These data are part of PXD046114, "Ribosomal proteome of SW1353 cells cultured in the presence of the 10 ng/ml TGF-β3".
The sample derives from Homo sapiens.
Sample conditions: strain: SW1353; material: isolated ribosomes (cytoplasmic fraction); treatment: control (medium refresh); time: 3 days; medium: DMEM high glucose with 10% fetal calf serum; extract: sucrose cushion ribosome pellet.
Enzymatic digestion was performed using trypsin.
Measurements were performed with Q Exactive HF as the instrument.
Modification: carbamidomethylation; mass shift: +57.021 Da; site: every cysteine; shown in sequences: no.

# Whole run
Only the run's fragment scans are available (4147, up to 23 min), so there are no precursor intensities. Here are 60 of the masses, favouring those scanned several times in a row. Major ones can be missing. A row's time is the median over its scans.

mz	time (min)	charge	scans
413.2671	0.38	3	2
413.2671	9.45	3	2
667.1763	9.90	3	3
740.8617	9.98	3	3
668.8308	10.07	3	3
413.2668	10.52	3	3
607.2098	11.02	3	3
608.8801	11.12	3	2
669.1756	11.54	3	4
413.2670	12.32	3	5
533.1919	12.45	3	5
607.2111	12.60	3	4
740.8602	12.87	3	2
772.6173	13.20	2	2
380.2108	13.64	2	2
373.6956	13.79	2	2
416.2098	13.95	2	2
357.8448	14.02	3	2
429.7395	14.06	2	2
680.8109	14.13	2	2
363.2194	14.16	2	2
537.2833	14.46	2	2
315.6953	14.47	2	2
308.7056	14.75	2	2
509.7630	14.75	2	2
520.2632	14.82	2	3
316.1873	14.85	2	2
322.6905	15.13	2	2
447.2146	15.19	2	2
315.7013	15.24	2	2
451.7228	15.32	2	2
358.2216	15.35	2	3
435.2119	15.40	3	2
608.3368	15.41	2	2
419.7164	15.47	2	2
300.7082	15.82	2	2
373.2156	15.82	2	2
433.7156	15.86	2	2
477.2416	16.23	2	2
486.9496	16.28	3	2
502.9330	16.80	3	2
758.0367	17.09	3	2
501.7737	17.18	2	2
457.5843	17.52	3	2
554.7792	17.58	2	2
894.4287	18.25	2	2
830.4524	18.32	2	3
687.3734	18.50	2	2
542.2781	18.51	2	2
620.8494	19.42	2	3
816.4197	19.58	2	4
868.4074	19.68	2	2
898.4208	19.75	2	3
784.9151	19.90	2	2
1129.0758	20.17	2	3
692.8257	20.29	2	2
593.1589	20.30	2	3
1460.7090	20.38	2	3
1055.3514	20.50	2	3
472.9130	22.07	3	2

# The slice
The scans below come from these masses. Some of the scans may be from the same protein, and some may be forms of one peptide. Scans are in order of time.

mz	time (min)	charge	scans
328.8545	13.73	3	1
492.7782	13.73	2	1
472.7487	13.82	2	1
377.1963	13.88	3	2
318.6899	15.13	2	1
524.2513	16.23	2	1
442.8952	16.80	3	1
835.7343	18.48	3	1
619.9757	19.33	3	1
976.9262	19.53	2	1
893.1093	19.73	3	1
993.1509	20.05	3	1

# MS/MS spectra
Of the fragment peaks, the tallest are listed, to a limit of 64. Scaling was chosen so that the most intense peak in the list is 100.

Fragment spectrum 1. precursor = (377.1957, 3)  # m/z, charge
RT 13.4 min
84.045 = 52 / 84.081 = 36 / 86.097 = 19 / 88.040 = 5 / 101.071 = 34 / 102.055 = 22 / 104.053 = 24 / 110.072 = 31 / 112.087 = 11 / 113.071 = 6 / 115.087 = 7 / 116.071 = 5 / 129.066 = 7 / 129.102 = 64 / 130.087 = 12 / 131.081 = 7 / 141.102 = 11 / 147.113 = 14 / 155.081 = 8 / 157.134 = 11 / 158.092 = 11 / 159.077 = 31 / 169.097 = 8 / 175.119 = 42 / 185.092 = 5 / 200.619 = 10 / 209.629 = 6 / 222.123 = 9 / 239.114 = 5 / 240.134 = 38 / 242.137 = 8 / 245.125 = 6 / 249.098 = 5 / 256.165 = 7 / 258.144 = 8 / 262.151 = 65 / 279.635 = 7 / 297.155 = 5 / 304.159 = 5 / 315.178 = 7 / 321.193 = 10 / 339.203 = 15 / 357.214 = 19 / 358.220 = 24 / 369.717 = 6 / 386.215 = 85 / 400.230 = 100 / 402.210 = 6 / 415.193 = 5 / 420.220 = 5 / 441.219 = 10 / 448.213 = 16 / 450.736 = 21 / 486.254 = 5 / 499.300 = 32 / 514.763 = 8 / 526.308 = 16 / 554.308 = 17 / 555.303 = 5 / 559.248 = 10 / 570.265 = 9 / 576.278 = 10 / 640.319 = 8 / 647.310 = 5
Candidates:
#1 RTGAPAQADSR	0.99
Source protein: Transcription factor BTF3 (BTF3, P20290)
Peak annotations: {"immonium Q-NH3": 84.045, "immonium D": 88.040, "immonium Q": 101.071, "immonium R-NH3": 112.087, "b3++": 158.092, "y1": 175.119, "APA internal": 240.134, "b5++": 242.137, "y2-NH3": 245.125, "y2": 262.151, "y5-H2O++": 279.635, "PAQ internal": 297.155, "b3": 315.178, "a4": 358.220, "b4": 386.215, "y4": 448.213, "a6": 526.308, "b6": 554.308, "y5-NH3": 559.248, "y5": 576.278, "y6": 647.310}

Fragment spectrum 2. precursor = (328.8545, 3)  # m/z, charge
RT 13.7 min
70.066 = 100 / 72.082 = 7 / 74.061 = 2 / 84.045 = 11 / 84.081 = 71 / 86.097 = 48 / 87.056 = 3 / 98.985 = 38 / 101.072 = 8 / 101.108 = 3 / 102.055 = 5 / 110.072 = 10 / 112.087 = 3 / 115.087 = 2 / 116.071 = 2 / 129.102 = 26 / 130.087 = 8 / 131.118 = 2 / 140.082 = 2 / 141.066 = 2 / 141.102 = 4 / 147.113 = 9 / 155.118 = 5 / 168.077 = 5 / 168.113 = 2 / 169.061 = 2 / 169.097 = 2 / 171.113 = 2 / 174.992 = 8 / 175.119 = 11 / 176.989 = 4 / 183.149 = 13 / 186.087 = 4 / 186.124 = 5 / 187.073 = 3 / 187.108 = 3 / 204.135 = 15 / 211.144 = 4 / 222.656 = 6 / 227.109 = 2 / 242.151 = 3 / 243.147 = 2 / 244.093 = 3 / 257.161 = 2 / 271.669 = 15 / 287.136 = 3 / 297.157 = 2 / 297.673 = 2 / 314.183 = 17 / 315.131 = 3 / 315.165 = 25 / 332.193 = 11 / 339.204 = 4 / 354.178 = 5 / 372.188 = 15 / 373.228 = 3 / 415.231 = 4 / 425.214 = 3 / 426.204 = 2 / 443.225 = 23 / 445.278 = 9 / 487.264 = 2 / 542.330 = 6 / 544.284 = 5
Candidates:
#1 KGEGAPIQGK	0.99
Source protein: Ribosome-binding protein 1 (RRBP1, Q9P2E9)
Peak annotations: {"immonium P": 70.066, "y1++": 74.061, "immonium E-H2O": 84.045, "immonium K-NH3": 84.081, "immonium L/I": 86.097, "immonium Q": 101.072, "a1": 101.108, "immonium E": 102.055, "y1-H2O": 129.102, "y1-NH3": 130.087, "y1": 147.113, "b2-H2O": 168.113, "GE-H2O internal": 169.061, "b2-NH3": 169.097, "PI-CO internal": 183.149, "QG internal": 186.087, "b2": 186.124, "GE internal": 187.073, "y2-NH3": 187.108, "y2": 204.135, "PI internal": 211.144, "IQ internal": 242.151, "GEG internal": 244.093, "y5++": 271.669, "b3-H2O": 297.157, "y3-H2O": 314.183, "GEGA internal": 315.131, "b3": 315.165, "y3": 332.193, "PIQ internal": 339.204, "b4-H2O": 354.178, "b4": 372.188, "a5": 415.231, "b5-H2O": 425.214, "b5": 443.225, "y4": 445.278, "y5": 542.330}

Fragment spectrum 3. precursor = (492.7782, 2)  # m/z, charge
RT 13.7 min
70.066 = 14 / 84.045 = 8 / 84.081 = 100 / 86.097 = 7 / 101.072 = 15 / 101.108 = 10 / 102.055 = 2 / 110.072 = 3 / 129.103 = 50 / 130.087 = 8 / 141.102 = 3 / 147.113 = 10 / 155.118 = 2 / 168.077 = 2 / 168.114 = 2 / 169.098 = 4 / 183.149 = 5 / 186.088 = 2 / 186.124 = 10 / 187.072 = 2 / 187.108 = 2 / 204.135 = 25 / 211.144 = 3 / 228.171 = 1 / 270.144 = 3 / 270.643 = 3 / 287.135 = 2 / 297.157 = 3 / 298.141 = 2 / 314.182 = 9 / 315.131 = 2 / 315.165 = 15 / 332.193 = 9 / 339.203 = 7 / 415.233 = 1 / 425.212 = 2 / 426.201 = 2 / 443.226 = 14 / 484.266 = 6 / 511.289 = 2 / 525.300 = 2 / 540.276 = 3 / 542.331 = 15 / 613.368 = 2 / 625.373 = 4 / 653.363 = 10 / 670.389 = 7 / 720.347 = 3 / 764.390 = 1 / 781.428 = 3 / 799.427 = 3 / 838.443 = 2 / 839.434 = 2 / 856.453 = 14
The same neutral mass as scan 2, at another charge and at about the same time. The peaks in common include scan 2's b2, b3, b5, y1, y2, y3 and y5.
Candidates:
#1 KGEGAPIQGK	0.99
Source protein: Ribosome-binding protein 1 (RRBP1, Q9P2E9)
Peak annotations: {"immonium P": 70.066, "immonium E-H2O": 84.045, "immonium K-NH3": 84.081, "immonium L/I": 86.097, "immonium Q": 101.072, "a1": 101.108, "immonium E": 102.055, "y1-H2O": 129.103, "y1-NH3": 130.087, "y1": 147.113, "b2-H2O": 168.114, "b2-NH3": 169.098, "PI-CO internal": 183.149, "QG internal": 186.088, "b2": 186.124, "GE internal": 187.072, "y2-NH3": 187.108, "y2": 204.135, "PI internal": 211.144, "b6++": 270.643, "b3-H2O": 297.157, "b3-NH3": 298.141, "y3-H2O": 314.182, "GEGA internal": 315.131, "b3": 315.165, "y3": 332.193, "PIQ internal": 339.203, "a5": 415.233, "b5-H2O": 425.212, "b5-NH3": 426.201, "b5": 443.226, "precursor-NH3++": 484.266, "y5-NH3": 525.300, "b6": 540.276, "y5": 542.331, "y6": 613.368, "b7": 653.363, "y7": 670.389, "b8-NH3": 764.390, "b8": 781.428, "y8": 799.427, "b9": 838.443, "y9-NH3": 839.434, "y9": 856.453}

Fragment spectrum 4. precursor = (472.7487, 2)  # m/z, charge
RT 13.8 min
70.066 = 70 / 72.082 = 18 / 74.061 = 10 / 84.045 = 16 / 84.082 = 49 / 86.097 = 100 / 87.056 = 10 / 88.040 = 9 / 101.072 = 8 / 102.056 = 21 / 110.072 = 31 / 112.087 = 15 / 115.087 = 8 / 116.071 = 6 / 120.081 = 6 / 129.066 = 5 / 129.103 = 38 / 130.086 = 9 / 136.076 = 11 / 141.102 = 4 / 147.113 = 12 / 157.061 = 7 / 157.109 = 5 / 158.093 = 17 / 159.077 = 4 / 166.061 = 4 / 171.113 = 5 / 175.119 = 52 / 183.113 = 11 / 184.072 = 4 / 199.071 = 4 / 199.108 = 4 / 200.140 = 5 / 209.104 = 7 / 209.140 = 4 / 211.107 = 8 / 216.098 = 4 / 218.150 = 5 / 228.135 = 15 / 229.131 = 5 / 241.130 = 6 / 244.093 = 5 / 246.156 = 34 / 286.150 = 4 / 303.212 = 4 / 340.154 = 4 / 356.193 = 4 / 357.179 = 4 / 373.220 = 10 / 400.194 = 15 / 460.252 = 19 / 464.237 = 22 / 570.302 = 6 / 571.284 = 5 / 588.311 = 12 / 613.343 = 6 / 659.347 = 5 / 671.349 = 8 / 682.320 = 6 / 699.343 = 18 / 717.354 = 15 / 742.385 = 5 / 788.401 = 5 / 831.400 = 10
Candidates:
#1 RENGLEAR	0.95
Source protein: Protein mono-ADP-ribosyltransferase PARP9 (PARP9, Q8IXQ6)
Peak annotations: {"immonium E-H2O": 84.045, "immonium L/I": 86.097, "immonium N": 87.056, "immonium E": 102.056, "immonium R-NH3": 112.087, "y1-H2O": 157.109, "y1-NH3": 158.093, "y1": 175.119, "y2-NH3": 229.131, "y2": 246.156, "b2": 286.150, "b3": 400.194, "precursor-NH3++": 464.237, "b5": 570.302, "y6": 659.347, "a6": 671.349, "b6-NH3": 682.320, "b6": 699.343, "y7": 788.401}
Further peaks fit a co-eluting peptide: LNEQSPTR (2+, m/z 472.74): b2 228.135, b3 357.179, y3 373.220, y4 460.252, y5 588.311, y6 717.354, y7 831.400

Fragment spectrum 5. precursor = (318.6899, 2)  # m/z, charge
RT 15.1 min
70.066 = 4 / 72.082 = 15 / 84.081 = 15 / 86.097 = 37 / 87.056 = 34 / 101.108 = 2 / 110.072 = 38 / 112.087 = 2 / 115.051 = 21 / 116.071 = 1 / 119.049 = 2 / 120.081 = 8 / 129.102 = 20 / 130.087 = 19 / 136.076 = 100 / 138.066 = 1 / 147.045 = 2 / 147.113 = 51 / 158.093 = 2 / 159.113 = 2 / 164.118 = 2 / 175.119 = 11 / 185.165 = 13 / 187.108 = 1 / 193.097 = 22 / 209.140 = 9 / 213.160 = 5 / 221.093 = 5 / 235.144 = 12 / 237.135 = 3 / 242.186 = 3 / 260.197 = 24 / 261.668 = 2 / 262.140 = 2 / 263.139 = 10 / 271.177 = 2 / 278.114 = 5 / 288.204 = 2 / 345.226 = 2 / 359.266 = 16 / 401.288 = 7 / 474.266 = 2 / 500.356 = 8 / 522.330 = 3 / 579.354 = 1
Candidates: no confident match

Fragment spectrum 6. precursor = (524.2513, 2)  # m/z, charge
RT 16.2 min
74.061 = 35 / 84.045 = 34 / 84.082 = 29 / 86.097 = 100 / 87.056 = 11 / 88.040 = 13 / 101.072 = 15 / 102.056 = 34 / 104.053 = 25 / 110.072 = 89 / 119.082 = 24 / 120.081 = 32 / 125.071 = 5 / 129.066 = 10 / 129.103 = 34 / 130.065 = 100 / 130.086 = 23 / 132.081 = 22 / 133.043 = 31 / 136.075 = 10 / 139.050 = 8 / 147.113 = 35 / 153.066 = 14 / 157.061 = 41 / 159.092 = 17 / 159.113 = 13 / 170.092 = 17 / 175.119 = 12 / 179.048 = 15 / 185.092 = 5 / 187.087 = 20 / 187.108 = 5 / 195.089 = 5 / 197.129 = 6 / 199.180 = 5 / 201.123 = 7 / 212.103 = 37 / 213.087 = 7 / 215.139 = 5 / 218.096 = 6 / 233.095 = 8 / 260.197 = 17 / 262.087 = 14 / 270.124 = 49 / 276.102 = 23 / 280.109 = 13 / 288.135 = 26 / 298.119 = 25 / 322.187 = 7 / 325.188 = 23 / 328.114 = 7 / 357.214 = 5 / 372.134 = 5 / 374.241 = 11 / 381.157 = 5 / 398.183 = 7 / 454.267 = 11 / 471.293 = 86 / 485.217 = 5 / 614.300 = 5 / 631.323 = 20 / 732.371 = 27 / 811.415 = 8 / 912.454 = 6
Candidates:
#1 EWTCPNLK	0.99
Source protein: Constitutive coactivator of PPAR-gamma-like protein 1 (FAM120A, Q9NZB2) (or a close relative)
Peak annotations: {"immonium T": 74.061, "immonium E-H2O": 84.045, "immonium K-NH3": 84.082, "immonium L/I": 86.097, "immonium N": 87.056, "a1": 102.056, "y1-H2O": 129.103, "y1-NH3": 130.086, "immonium C(cam)": 133.043, "y1": 147.113, "immonium W": 159.092, "y2": 260.197, "a2": 288.135, "b2-H2O": 298.119, "PNL internal": 325.188, "y3-NH3": 357.214, "CPN internal": 372.134, "y3": 374.241, "y4-NH3": 454.267, "y4": 471.293, "CPNL internal": 485.217, "y5-NH3": 614.300, "y5": 631.323, "y6": 732.371}

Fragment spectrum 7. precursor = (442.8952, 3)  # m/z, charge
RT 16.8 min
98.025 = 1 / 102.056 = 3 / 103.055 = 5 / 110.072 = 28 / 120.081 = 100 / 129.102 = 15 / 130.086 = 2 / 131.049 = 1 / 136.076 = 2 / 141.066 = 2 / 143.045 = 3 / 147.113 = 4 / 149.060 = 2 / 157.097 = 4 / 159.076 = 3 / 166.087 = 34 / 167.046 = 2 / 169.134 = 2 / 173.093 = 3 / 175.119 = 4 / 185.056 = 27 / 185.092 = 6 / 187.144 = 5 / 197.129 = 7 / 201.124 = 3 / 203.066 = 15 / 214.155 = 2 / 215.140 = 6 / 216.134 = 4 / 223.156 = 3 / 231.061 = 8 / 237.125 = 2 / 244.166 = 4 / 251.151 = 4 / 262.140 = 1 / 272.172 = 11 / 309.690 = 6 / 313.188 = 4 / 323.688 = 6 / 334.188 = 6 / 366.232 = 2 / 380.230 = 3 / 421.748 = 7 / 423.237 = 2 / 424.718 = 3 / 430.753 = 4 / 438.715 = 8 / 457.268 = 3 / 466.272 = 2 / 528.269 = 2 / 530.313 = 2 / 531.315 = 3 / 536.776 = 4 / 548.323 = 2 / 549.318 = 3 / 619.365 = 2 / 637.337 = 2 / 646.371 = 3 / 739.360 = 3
Candidates:
#1 KSDAGWYTLSAK	0.80
#2 other	0.20
Source protein: Myopalladin (MYPN, Q86TC9), if the peptide is right
Peak annotations: {"y1-H2O": 129.102, "y1-NH3": 130.086, "immonium Y": 136.076, "y1": 147.113, "b3++": 166.087, "y2-NH3": 201.124, "b2": 216.134, "y5-H2O++": 251.151}

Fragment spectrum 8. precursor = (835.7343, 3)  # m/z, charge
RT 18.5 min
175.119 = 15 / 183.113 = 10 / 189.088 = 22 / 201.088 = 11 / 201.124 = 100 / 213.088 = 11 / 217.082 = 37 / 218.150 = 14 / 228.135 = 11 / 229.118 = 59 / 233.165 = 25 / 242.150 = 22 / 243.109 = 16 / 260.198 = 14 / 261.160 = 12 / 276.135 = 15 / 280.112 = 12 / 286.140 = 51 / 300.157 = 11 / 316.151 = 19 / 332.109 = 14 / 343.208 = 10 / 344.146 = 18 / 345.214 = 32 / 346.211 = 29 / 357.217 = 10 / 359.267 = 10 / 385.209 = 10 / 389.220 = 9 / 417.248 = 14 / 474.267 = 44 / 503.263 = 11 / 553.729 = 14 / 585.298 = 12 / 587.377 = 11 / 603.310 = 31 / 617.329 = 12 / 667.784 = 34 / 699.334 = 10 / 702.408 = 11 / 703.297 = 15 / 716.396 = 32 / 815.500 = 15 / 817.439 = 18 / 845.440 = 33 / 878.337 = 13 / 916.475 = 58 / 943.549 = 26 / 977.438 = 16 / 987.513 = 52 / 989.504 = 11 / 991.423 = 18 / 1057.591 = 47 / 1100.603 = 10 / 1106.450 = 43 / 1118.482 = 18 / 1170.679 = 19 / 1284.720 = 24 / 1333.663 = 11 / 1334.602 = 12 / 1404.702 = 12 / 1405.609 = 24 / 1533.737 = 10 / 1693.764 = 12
Candidates:
#1 SEDSTKDDIDLDALAAEIEGAGAAK	0.99
Source protein: Eukaryotic translation initiation factor 5B (EIF5B, O60841)
Peak annotations: {"a2": 189.088, "AE internal": 201.088, "y2-NH3": 201.124, "b2": 217.082, "y2": 218.150, "DI internal": 229.118, "LDA internal": 300.157, "b3": 332.109, "DDI internal": 344.146, "y4": 346.211, "LAAE internal": 385.209, "y5": 417.248, "y6": 474.267, "b10++": 553.729, "y7-H2O": 585.298, "y7": 603.310, "b12++": 667.784, "b13++": 703.297, "y8": 716.396, "y9": 845.440, "b8": 878.337, "y10": 916.475, "y11": 987.513, "b9": 991.423, "y12": 1100.603, "b10": 1106.450, "b13": 1405.609}

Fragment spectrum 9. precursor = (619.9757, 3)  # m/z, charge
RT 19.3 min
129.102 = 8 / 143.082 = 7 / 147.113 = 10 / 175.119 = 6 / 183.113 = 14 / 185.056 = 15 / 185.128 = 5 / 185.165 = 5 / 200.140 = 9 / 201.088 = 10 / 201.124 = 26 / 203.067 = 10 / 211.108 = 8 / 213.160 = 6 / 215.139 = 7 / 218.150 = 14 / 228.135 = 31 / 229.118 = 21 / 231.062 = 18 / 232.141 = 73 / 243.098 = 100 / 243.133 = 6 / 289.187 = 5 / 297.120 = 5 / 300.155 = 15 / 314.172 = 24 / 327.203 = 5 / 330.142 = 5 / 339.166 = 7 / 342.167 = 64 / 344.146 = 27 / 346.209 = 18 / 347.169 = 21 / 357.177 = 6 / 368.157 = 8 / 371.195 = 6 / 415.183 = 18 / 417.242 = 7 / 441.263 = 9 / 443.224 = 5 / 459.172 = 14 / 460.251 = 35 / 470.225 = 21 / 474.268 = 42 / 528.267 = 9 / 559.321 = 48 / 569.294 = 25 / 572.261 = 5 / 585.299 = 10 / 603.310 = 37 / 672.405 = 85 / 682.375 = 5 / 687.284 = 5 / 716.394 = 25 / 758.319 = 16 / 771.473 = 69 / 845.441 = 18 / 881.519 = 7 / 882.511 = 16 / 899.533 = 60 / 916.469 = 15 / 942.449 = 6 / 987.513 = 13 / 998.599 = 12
Against scan 8, the neutral mass is about 647.28 Da lighter. Shared peaks include that scan's y4, y5, y6, y7, y8, y9, y10 and y11. Moved by the same mass: that scan's b8 to 231.062 (b2 here), b9 to 344.146 (b3 here), b10 to 459.172 (b4 here), b13 to 758.319 (b7 here).
Candidates:
#1 DDIDLDALAAEIEGAGAAK	0.99
Source protein: Eukaryotic translation initiation factor 5B (EIF5B, O60841)
Peak annotations: {"y1-H2O": 129.102, "y1": 147.113, "y2-H2O": 200.140, "y2-NH3": 201.124, "a2": 203.067, "y2": 218.150, "b2": 231.062, "y3": 289.187, "LDA internal": 300.155, "AEI internal": 314.172, "ALAA internal": 327.203, "b3": 344.146, "y4": 346.209, "DALA internal": 371.195, "DLDA internal": 415.183, "y5": 417.242, "b4": 459.172, "y6": 474.268, "b5": 572.261, "y7-H2O": 585.299, "y7": 603.310, "b6": 687.284, "y8": 716.394, "b7": 758.319, "y9": 845.441, "y10": 916.469, "b9": 942.449, "y11": 987.513}

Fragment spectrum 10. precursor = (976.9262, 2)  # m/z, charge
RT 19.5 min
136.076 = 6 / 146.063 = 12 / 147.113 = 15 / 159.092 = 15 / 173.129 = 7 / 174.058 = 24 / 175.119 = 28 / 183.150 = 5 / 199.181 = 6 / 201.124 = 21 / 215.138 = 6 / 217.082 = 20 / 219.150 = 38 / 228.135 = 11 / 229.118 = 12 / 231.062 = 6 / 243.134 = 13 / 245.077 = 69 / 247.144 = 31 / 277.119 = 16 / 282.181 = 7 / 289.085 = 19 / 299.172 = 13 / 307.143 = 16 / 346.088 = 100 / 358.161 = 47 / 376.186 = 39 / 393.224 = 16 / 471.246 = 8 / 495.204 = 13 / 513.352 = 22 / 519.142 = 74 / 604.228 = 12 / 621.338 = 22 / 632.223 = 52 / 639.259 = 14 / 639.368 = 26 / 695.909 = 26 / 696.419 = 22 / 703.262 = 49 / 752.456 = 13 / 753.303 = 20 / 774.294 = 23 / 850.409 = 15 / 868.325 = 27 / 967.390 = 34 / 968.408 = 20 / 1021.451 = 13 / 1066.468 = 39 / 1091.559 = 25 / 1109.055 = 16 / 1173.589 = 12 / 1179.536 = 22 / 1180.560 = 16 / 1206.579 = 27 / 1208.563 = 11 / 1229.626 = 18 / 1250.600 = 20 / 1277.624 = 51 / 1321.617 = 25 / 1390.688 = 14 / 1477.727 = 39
Candidates:
#1 [Acetyl]-MDDDIAALVVDNGSGMCK	0.99
Source protein: Actin, cytoplasmic 1 (ACTB, P60709)
Peak annotations: {"a1": 146.063, "y1": 147.113, "b1": 174.058, "b2": 289.085, "y2": 307.143, "DDD internal": 346.088, "y4": 495.204, "b4": 519.142, "a5": 604.228, "b5": 632.223, "y6": 639.259, "b6": 703.262, "y7": 753.303, "b7": 774.294, "y8": 868.325, "y9": 967.390, "precursor-NH3++": 968.408, "y10": 1066.468, "y11": 1179.536, "y12": 1250.600, "y13": 1321.617}
Further peaks fit a co-eluting peptide: VFEVSLADLQNDEVAFR (2+, m/z 976.49): y1 175.119, b2 247.144, b3 376.186, y3 393.224, y5 621.338, y7 850.409, y10 1206.579, y12 1390.688, y13 1477.727

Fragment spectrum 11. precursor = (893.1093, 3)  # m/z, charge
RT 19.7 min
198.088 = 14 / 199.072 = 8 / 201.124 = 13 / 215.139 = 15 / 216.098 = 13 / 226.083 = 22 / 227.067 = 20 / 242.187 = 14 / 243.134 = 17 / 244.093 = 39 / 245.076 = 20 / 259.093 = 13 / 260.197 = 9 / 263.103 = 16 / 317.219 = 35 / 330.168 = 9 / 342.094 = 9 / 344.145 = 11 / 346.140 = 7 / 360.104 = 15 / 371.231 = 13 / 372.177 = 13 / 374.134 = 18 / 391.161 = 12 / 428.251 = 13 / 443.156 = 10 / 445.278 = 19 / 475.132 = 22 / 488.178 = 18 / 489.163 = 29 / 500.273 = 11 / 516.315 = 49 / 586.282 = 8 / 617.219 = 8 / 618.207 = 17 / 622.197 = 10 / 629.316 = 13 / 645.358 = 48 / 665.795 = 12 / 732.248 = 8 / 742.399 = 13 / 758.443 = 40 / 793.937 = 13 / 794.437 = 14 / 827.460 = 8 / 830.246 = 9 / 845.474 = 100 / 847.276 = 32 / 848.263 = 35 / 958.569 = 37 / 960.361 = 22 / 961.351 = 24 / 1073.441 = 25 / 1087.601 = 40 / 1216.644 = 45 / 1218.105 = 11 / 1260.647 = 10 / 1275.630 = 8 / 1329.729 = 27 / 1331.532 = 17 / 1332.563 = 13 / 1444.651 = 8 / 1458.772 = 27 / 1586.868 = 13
Candidates:
#1 QDFDEDDILKELEELSLEAQGIK	0.99
Source protein: Eukaryotic translation initiation factor 5B (EIF5B, O60841)
Peak annotations: {"LS internal": 201.124, "EL-CO internal": 215.139, "a2": 216.098, "b2-H2O": 226.083, "b2-NH3": 227.067, "y2-H2O": 242.187, "EL internal": 243.134, "b2": 244.093, "DE internal": 245.076, "EE internal": 259.093, "y2": 260.197, "DF internal": 263.103, "y3": 317.219, "ELS internal": 330.168, "DED-H2O internal": 342.094, "DDI internal": 344.145, "DED internal": 360.104, "LKE internal": 371.231, "ELE internal": 372.177, "b3-NH3": 374.134, "b3": 391.161, "y4-NH3": 428.251, "y4": 445.278, "DEDD internal": 475.132, "b4-H2O": 488.178, "b4-NH3": 489.163, "KELE internal": 500.273, "y5": 516.315, "b5-H2O": 617.219, "b5-NH3": 618.207, "y6": 645.358, "b11-H2O++": 665.795, "b6-H2O": 732.248, "y7": 758.443, "y14++": 793.937, "y14++ isotope": 794.437, "y8-H2O": 827.460, "y8": 845.474, "b7-H2O": 847.276, "b7-NH3": 848.263, "b8-H2O": 960.361, "b8-NH3": 961.351, "b9-H2O": 1073.441, "y10": 1087.601, "y11": 1216.644, "y12": 1329.729, "b12-NH3": 1444.651, "y13": 1458.772, "y14": 1586.868}

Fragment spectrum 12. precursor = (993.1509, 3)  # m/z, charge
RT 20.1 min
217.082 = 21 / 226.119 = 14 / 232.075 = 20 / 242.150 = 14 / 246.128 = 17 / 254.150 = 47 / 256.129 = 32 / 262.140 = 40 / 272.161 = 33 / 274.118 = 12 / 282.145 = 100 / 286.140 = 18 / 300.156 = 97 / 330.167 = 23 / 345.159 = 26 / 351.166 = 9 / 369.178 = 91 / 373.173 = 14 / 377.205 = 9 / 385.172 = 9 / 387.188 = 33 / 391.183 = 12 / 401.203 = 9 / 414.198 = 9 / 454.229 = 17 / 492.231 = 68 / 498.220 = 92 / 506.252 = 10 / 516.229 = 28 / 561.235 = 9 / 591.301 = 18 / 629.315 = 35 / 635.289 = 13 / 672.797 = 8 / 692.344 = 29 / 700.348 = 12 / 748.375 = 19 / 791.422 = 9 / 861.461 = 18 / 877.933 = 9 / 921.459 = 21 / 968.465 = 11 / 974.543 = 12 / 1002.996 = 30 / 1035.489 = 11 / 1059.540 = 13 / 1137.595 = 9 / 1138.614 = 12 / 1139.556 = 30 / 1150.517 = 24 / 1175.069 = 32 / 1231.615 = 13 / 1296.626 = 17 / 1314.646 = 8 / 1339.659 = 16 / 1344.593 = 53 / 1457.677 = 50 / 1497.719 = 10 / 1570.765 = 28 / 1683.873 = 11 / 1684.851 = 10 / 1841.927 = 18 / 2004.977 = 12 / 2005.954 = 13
Candidates:
#1 GDLQPQLDSALQDVNDMYLLLEETEK	0.90
Source protein: Protein MTSS 2 (MTSS2, Q765P7)
Peak annotations: {"b3": 286.140, "y3": 377.205, "b4": 414.198, "y4": 506.252, "y5": 635.289, "y11++": 692.344, "y6": 748.375, "y7": 861.461, "y16-NH3++": 968.465, "y8": 974.543, "y9": 1137.595, "y12": 1497.719}

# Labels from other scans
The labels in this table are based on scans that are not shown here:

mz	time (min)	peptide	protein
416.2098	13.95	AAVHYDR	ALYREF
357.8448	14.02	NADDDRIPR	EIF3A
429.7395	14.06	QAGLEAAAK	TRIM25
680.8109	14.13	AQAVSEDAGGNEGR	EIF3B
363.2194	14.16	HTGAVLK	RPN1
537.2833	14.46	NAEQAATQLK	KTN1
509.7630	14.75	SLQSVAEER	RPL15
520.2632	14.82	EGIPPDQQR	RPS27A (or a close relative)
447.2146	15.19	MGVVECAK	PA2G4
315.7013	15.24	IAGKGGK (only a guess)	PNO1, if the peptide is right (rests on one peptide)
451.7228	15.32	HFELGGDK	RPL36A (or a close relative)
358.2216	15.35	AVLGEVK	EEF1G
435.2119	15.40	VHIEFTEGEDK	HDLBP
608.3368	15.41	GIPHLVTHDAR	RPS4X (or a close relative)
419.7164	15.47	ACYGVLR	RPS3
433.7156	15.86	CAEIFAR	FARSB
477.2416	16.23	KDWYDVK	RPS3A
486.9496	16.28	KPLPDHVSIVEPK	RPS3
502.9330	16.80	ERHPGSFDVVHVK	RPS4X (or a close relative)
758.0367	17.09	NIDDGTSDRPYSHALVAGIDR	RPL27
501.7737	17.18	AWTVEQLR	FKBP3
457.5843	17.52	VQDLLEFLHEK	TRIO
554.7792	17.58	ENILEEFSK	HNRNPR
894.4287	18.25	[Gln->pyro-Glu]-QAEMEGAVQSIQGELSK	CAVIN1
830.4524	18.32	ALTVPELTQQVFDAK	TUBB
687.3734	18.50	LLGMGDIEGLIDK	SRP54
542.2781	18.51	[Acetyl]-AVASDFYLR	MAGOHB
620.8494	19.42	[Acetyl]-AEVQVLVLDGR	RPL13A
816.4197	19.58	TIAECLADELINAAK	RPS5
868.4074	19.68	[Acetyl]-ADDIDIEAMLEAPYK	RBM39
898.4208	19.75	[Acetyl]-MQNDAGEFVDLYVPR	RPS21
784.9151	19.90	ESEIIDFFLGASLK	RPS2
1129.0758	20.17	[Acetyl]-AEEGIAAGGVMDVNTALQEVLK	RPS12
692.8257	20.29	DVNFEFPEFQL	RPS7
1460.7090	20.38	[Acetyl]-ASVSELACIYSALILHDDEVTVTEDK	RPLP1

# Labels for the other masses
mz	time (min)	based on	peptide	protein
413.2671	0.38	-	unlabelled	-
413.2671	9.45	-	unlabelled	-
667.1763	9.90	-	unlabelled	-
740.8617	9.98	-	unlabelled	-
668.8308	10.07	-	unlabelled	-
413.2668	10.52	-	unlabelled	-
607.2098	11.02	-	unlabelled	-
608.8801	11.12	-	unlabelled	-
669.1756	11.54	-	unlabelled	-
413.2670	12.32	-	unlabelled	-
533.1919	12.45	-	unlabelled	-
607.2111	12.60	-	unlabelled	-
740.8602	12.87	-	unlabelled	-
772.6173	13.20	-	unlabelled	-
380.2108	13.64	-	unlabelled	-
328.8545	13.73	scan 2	KGEGAPIQGK	RRBP1
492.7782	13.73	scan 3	KGEGAPIQGK	RRBP1
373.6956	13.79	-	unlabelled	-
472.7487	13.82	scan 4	RENGLEAR	PARP9
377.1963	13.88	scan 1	RTGAPAQADSR	BTF3
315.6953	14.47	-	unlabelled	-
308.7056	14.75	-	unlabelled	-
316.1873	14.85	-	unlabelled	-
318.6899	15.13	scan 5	unlabelled	-
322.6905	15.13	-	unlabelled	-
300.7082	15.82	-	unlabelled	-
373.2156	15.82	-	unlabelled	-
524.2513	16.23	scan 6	EWTCPNLK	FAM120A (or a close relative)
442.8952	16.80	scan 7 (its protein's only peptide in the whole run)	KSDAGWYTLSAK (uncertain)	MYPN, if the peptide is right (rests on one peptide)
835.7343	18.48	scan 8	SEDSTKDDIDLDALAAEIEGAGAAK	EIF5B
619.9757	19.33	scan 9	DDIDLDALAAEIEGAGAAK	EIF5B
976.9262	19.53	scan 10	[Acetyl]-MDDDIAALVVDNGSGMCK	ACTB
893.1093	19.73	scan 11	QDFDEDDILKELEELSLEAQGIK	EIF5B
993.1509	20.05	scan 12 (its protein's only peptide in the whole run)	GDLQPQLDSALQDVNDMYLLLEETEK	MTSS2 (rests on one peptide)
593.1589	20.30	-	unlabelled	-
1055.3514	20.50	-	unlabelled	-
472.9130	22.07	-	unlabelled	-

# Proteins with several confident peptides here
- Scans 8, 9 and 11: 3 peptides of Eukaryotic translation initiation factor 5B (EIF5B, O60841). These scans cover residues 9-33 and 51-73 of its 1220 residues.